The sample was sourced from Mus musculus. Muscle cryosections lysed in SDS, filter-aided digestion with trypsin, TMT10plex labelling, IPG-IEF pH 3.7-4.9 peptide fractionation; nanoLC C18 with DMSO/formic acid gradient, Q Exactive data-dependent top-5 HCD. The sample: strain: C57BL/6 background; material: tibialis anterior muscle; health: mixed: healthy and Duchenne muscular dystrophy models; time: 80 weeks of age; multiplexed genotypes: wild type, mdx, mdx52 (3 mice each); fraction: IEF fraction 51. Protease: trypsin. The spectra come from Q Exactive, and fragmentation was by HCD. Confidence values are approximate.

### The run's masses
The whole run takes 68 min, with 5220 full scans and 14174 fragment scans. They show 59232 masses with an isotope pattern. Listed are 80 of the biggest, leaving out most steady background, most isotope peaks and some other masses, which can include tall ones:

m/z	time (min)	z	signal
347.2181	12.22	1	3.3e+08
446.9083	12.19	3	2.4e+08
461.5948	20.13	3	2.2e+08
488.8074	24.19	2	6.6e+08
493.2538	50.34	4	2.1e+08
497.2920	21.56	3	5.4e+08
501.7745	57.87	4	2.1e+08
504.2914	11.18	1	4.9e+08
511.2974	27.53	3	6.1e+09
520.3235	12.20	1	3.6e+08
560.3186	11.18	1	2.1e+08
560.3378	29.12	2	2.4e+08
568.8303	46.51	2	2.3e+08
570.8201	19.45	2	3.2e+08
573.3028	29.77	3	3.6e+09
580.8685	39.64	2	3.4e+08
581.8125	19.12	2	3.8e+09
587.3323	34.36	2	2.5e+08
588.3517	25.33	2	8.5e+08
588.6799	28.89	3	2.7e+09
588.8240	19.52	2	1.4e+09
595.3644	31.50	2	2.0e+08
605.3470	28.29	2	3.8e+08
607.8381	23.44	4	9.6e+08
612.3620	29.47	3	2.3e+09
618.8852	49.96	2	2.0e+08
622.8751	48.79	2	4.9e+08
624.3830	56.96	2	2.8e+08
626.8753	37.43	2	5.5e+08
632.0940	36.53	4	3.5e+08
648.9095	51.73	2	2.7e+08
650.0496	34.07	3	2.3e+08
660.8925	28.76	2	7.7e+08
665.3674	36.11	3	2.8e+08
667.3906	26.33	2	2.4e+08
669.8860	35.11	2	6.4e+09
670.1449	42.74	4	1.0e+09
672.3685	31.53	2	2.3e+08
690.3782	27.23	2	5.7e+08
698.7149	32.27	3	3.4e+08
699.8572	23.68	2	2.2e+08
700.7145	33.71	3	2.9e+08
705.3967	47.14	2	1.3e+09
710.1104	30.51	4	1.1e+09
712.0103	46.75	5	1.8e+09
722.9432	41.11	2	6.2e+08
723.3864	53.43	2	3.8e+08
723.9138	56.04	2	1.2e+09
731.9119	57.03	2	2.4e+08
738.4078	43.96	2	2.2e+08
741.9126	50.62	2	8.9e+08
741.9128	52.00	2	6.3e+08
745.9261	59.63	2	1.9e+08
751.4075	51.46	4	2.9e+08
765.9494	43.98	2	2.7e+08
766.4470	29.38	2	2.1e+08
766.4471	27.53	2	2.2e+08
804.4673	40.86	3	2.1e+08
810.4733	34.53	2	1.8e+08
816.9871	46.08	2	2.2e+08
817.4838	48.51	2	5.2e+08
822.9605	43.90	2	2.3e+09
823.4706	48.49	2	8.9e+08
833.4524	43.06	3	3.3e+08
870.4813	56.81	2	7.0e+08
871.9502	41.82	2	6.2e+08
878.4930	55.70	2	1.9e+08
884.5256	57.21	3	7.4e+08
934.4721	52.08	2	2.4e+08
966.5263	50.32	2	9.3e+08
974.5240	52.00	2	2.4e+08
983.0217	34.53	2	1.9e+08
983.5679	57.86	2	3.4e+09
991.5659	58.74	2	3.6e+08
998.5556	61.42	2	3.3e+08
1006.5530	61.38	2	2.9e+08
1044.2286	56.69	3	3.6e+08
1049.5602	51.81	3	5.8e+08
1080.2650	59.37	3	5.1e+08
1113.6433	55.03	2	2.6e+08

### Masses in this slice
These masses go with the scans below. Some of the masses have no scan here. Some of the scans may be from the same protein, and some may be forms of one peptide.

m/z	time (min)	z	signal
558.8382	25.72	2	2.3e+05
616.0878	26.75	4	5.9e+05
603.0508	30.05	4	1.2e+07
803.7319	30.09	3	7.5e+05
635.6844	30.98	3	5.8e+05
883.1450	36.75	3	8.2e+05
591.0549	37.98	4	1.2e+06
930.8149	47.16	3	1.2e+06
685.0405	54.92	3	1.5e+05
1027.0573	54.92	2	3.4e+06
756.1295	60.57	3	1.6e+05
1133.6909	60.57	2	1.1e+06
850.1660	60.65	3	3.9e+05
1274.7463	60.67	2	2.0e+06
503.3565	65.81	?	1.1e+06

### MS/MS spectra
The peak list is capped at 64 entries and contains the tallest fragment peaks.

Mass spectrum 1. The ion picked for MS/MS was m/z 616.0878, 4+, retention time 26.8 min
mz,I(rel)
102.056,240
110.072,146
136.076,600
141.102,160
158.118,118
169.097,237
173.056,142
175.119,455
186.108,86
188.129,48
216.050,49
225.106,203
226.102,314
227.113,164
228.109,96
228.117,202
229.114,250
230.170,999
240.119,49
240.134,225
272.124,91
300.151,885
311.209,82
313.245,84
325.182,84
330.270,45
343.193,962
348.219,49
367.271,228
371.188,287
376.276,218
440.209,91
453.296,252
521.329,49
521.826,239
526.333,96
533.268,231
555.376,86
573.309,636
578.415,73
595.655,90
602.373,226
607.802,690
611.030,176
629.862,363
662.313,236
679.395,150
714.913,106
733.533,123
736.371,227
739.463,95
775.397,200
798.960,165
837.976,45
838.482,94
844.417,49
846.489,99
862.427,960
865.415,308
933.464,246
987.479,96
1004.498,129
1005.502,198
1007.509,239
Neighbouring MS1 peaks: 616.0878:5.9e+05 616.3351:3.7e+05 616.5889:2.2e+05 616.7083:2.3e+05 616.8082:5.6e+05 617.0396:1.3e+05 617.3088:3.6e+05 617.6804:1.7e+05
Candidate peptides:
* [TMT6plex]-DK[Succinyl]YEPAAVSEHGDK[TMT6plex]K[TMT6plex], probability 90%
Matched peaks:
376.276 y1
733.533 y2
367.271 y2²⁺
453.296 y4²⁺
521.826 y5²⁺
348.219 y5³⁺
629.862 y7²⁺
679.395 y8²⁺
714.913 y9²⁺
798.960 y11²⁺
573.309 b2
736.371 b3
865.415 b4
240.134 internal PAA
102.056 imm E
110.072 imm H
136.076 imm Y
230.170 whole tag

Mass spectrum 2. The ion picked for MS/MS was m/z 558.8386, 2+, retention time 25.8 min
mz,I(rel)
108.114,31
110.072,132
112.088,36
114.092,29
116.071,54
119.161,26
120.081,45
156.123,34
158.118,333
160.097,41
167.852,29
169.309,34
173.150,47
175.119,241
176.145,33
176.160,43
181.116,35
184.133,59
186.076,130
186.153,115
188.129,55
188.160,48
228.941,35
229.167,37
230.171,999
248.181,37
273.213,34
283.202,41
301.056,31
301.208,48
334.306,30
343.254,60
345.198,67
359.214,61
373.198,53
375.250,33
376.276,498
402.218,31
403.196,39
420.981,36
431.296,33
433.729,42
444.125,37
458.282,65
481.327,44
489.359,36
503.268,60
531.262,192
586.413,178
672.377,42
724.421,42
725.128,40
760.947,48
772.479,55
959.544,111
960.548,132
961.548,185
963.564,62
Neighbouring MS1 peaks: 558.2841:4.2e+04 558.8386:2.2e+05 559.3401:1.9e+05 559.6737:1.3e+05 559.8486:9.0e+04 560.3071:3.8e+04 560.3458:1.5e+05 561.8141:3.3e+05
Candidate peptides: no reliable match

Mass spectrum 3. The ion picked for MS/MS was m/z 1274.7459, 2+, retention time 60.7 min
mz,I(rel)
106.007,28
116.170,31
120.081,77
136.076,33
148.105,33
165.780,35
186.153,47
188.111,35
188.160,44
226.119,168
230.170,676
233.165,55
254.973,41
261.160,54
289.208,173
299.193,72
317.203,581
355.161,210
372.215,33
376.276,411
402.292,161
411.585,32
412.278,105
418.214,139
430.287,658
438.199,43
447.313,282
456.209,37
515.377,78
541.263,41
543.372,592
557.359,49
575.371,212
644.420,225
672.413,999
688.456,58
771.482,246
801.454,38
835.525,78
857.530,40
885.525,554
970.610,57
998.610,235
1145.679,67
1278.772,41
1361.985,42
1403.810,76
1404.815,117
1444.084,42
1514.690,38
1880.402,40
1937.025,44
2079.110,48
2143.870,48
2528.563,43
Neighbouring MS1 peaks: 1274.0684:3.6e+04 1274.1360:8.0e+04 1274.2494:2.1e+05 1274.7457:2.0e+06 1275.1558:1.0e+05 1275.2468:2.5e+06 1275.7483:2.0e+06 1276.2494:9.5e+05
Candidate peptides:
* [TMT6plex]-SLLEVNLFPQETLFLQAK[TMT6plex], probability 99%
Matched peaks:
376.276 y1
447.313 y2
575.371 y3
688.456 y4
835.525 y5
1403.810 y10
317.203 b1
430.287 b2
543.372 b3
672.413 b4
771.482 b5
885.525 b6
998.610 b7
1145.679 b8
557.359 y3-H2O
412.278 b2-H2O
289.208 a1
402.292 a2
515.377 a3
644.420 a4
857.530 a6
970.610 a7
226.119 internal PQ
233.165 internal LF-CO
261.160 internal LF
355.161 internal PQE
456.209 internal PQET
120.081 imm F
230.170 whole tag
1404.815 y10 13C

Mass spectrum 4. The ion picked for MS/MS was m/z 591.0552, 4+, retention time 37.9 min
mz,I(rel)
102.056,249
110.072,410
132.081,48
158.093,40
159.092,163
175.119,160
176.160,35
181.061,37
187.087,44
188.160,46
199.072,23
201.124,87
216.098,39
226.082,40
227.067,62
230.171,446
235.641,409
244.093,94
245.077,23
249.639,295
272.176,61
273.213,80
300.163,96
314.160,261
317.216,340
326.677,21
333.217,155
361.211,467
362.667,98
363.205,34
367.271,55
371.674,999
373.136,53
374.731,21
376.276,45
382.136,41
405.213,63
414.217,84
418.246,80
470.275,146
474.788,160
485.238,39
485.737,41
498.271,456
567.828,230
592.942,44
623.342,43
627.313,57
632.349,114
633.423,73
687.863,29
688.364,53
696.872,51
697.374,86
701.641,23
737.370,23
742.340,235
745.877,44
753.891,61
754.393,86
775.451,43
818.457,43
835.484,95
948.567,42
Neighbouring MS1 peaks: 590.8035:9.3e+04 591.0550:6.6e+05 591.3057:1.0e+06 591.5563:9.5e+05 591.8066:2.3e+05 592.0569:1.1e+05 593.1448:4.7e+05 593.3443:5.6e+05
Candidate peptides:
* [TMT6plex]-MHEDINEEWISDK[TMT6plex]TR, probability 99%
Matched peaks:
175.119 y1
633.423 y3
317.216 y3²⁺
374.731 y4²⁺
835.484 y5
418.246 y5²⁺
948.567 y6
474.788 y6²⁺
567.828 y7²⁺
632.349 y8²⁺
696.872 y9²⁺
753.891 y10²⁺
361.211 b1
498.271 b2
249.639 b2²⁺
627.313 b3
314.160 b3²⁺
742.340 b4
371.674 b4²⁺
485.238 b6²⁺
158.093 y1-NH3
818.457 y5-NH3
623.342 y8-H2O²⁺
687.863 y9-H2O²⁺
362.667 b4-H2O²⁺
333.217 a1
470.275 a2
201.124 internal IS
216.098 internal NE-CO
226.082 internal NE-H2O
227.067 internal ED-H2O
244.093 internal NE
245.077 internal ED
373.136 internal NEE
382.136 internal HED
102.056 imm E
110.072 imm H
159.092 imm W
230.171 whole tag
485.737 b6²⁺ 13C
754.393 y10²⁺ 13C

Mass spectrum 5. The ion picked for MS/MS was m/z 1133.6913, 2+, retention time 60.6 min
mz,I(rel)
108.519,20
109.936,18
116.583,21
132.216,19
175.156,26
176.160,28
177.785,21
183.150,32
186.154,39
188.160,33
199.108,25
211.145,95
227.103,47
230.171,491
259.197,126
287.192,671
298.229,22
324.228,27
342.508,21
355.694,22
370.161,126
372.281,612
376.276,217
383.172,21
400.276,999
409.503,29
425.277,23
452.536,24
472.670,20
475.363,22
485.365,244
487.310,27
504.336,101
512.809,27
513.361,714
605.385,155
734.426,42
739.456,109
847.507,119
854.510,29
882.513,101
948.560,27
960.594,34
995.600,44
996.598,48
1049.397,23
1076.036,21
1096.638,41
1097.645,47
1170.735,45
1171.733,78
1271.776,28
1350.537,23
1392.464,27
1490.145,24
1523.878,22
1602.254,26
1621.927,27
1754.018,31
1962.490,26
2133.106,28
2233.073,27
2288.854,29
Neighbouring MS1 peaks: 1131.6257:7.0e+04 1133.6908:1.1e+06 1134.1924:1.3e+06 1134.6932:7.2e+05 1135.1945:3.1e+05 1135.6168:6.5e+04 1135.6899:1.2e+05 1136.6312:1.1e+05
Candidate peptides:
* [TMT6plex]-GLLPEE[Methyl]LTPLILETQK[TMT6plex], probability 90%
Matched peaks:
376.276 y1
504.336 y2
605.385 y3
734.426 y4
847.507 y5
960.594 y6
1170.735 y8
1271.776 y9
1754.018 y13
287.192 b1
400.276 b2
513.361 b3
739.456 b5
882.513 b6
995.600 b7
1096.638 b8
487.310 y2-NH3
259.197 a1
372.281 a2
485.365 a3
183.150 internal LP-CO
199.108 internal TP
211.145 internal LP
227.103 internal PE
324.228 internal LLP
370.161 internal PEE[Methyl]
425.277 internal LTPL
230.171 whole tag
996.598 b7 13C
1097.645 b8 13C

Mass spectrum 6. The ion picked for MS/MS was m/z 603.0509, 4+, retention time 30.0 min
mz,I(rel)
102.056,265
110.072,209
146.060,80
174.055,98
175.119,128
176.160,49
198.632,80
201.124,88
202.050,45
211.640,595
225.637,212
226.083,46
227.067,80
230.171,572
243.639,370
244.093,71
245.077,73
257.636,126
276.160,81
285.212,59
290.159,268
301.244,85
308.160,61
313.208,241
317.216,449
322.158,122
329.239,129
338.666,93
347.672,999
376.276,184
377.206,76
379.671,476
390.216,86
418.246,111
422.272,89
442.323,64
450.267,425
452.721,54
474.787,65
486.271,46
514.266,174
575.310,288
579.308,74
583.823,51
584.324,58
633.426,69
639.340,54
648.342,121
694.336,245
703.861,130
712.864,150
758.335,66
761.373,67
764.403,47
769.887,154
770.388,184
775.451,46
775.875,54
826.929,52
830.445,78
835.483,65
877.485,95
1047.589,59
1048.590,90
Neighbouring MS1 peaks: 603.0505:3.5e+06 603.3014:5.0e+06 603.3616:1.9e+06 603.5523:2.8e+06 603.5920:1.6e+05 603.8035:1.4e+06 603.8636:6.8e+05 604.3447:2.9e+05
Compared with scan 4, this peptide measures about 47.98 Da heavier. The peaks in common include scan 4's y1, y3, y3²⁺, y5, y5²⁺ and y6²⁺.
Candidate peptides:
* [TMT6plex]-M[Oxidation]HEDINEEW[Dioxidation]ISDK[TMT6plex]TR, probability 90%
Matched peaks:
175.119 y1
633.426 y3
317.216 y3²⁺
835.483 y5
418.246 y5²⁺
474.787 y6²⁺
583.823 y7²⁺
648.342 y8²⁺
712.864 y9²⁺
769.887 y10²⁺
377.206 b1
514.266 b2
257.636 b2²⁺
322.158 b3²⁺
758.335 b4
379.671 b4²⁺
575.310 y7-NH3²⁺
639.340 y8-H2O²⁺
703.861 y9-H2O²⁺
761.373 y10-NH3²⁺
450.267 b2-CH4SO
579.308 b3-CH4SO
694.336 b4-CH4SO
486.271 a2
102.056 imm E
110.072 imm H
230.171 whole tag
584.324 y7²⁺ 13C
770.388 y10²⁺ 13C

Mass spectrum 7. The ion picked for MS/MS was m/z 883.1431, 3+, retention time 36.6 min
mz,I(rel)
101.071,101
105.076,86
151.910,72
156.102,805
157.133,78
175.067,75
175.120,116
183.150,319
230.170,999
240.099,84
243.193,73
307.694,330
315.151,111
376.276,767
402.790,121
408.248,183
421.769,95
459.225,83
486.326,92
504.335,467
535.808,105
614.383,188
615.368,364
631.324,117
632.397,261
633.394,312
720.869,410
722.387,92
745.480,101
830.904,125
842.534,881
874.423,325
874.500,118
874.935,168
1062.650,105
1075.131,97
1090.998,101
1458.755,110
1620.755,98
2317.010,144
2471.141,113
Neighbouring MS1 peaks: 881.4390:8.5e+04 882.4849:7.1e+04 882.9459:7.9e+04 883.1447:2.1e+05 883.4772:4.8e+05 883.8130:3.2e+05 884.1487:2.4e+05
Candidate peptides:
* [TMT6plex]-IRDEM[Oxidation]VATEQ[Deamidated]ERTPLQQK[TMT6plex], probability 65%
* [TMT6plex]-IRDEM[Oxidation]VATEQERTPLQQK[TMT6plex] via the M+1 peak, probability 5%
Deamidation and a 13C precursor both add about 1 Da.
Matched peaks (first sequence):
376.276 y1
504.335 y2
632.397 y3
745.480 y4
842.534 y5
421.769 y5²⁺
614.383 b3
307.694 b3²⁺
486.326 y2-H2O
615.368 y3-NH3
101.071 imm Q
230.170 whole tag

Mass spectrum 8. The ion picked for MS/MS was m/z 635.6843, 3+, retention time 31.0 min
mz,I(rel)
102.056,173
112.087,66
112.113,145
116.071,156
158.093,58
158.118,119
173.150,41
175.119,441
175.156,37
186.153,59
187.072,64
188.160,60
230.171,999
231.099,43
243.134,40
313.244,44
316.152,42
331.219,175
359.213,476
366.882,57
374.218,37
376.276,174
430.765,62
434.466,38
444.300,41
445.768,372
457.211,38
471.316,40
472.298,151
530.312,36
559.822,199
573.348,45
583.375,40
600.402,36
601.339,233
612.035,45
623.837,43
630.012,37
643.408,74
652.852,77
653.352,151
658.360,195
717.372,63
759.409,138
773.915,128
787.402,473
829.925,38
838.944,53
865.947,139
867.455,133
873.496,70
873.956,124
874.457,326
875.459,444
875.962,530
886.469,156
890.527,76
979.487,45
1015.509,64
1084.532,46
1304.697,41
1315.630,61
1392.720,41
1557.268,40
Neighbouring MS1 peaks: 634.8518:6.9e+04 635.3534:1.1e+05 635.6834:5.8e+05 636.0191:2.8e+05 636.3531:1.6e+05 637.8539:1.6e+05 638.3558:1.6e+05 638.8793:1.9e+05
Candidate peptides:
* [TMT6plex]-ELEGEVESE[Methyl]QK[TMT6plex]R, probability 90%
Matched peaks:
175.119 y1
890.527 y5
445.768 y5²⁺
559.822 y7²⁺
1304.697 y9
652.852 y9²⁺
717.372 y10²⁺
773.915 y11²⁺
359.213 b1
472.298 b2
601.339 b3
658.360 b4
787.402 b5
886.469 b6
1015.509 b7
158.093 y1-NH3
643.408 y3-NH3
873.496 y5-NH3
1084.532 b8-H2O
331.219 a1
444.300 a2
573.348 a3
759.409 a5
630.012 parent-NH3³⁺
187.072 internal EG
231.099 internal SE[Methyl]
243.134 internal LE
316.152 internal VES
102.056 imm E
112.087 imm R-NH3
230.171 whole tag

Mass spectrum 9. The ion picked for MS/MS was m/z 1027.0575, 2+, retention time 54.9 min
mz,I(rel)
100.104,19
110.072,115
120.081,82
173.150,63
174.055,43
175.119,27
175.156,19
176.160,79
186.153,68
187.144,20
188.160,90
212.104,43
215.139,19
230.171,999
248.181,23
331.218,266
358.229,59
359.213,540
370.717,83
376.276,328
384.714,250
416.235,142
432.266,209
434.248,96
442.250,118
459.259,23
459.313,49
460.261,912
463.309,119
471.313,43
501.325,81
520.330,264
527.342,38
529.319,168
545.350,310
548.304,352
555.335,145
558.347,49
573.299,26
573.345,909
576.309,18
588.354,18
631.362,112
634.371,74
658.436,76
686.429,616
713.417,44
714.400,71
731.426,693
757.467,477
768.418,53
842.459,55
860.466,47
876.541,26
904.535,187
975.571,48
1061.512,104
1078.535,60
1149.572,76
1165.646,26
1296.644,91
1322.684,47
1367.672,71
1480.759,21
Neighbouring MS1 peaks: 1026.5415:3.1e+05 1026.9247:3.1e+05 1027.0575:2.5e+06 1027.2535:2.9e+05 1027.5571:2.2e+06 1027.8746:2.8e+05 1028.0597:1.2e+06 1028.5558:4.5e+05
Candidate peptides:
* [TMT6plex]-ETIIAFAW[Dioxidation]EPNGSK[TMT6plex], probability 90%
Matched peaks:
376.276 y1
463.309 y2
520.330 y3
634.371 y4
731.426 y5
860.466 y6
1078.535 y7
1149.572 y8
1296.644 y9
1367.672 y10
1480.759 y11
359.213 b1
460.261 b2
573.345 b3
686.429 b4
757.467 b5
904.535 b6
975.571 b7
1322.684 b9
713.417 y5-H2O
714.400 y5-NH3
842.459 y6-H2O
1061.512 y7-NH3
442.250 b2-H2O
555.335 b3-H2O
331.218 a1
432.266 a2
545.350 a3
658.436 a4
876.541 a6
187.144 internal TI-CO
212.104 internal PN
215.139 internal TI
120.081 imm F
230.171 whole tag

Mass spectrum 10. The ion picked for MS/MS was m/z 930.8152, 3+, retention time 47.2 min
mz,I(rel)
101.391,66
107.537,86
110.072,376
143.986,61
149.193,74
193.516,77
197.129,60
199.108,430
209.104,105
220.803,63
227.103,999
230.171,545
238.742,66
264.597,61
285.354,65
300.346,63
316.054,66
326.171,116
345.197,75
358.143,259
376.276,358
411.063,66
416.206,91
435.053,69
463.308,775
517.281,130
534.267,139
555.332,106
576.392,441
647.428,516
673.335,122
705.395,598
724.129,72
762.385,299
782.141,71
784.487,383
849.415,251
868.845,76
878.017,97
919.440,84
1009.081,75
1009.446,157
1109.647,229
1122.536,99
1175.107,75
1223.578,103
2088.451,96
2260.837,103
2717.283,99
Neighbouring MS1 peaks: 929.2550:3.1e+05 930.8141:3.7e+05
Candidate peptides:
* [TMT6plex]-DTASSASC[Carbamidomethyl]LTPEMVPEVHAISK[TMT6plex] via the M+2 peak, probability 99%
Matched peaks:
376.276 y1
463.308 y2
576.392 y3
647.428 y4
784.487 y5
1109.647 y8
555.332 y8²⁺
345.197 b1
517.281 b3
762.385 b6
849.415 b7
1009.446 b8
1122.536 b9
1223.578 b10
673.335 b5-H2O
197.129 internal VP
199.108 internal TP
209.104 internal HA
227.103 internal PE
326.171 internal VPE
358.143 internal PEM
534.267 internal PEVHA
110.072 imm H
230.171 whole tag

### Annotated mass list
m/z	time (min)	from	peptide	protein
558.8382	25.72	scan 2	not assigned	-
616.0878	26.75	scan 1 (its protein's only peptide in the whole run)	[TMT6plex]-DK[Succinyl]YEPAAVSEHGDK[TMT6plex]K[TMT6plex]	Atp1a1 (rests on one peptide)
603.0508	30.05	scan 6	[TMT6plex]-M[Oxidation]HEDINEEW[Dioxidation]ISDK[TMT6plex]TR	Ndufs1
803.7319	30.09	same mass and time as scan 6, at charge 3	[TMT6plex]-M[Oxidation]HEDINEEW[Dioxidation]ISDK[TMT6plex]TR	Ndufs1
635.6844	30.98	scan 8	[TMT6plex]-ELEGEVESE[Methyl]QK[TMT6plex]R	Myh2
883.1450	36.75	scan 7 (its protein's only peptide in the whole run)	[TMT6plex]-IRDEM[Oxidation]VATEQ[Deamidated]ERTPLQQK[TMT6plex] (uncertain)	Atp2a2, if the peptide is right (rests on one peptide)
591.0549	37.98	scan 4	[TMT6plex]-MHEDINEEWISDK[TMT6plex]TR	Ndufs1
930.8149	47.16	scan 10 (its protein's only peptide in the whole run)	[TMT6plex]-DTASSASC[Carbamidomethyl]LTPEMVPEVHAISK[TMT6plex] via the M+2 peak	Dglucy (rests on one peptide)
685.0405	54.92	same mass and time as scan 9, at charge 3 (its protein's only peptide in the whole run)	[TMT6plex]-ETIIAFAW[Dioxidation]EPNGSK[TMT6plex]	Eif3b (rests on one peptide)
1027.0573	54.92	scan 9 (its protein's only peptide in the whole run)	[TMT6plex]-ETIIAFAW[Dioxidation]EPNGSK[TMT6plex]	Eif3b (rests on one peptide)
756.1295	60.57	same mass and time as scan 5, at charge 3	[TMT6plex]-GLLPEE[Methyl]LTPLILETQK[TMT6plex]	Etfa
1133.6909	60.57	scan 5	[TMT6plex]-GLLPEE[Methyl]LTPLILETQK[TMT6plex]	Etfa
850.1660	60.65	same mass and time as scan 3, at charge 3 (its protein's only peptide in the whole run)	[TMT6plex]-SLLEVNLFPQETLFLQAK[TMT6plex]	Faf1 (rests on one peptide)
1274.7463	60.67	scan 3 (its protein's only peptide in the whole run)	[TMT6plex]-SLLEVNLFPQETLFLQAK[TMT6plex]	Faf1 (rests on one peptide)
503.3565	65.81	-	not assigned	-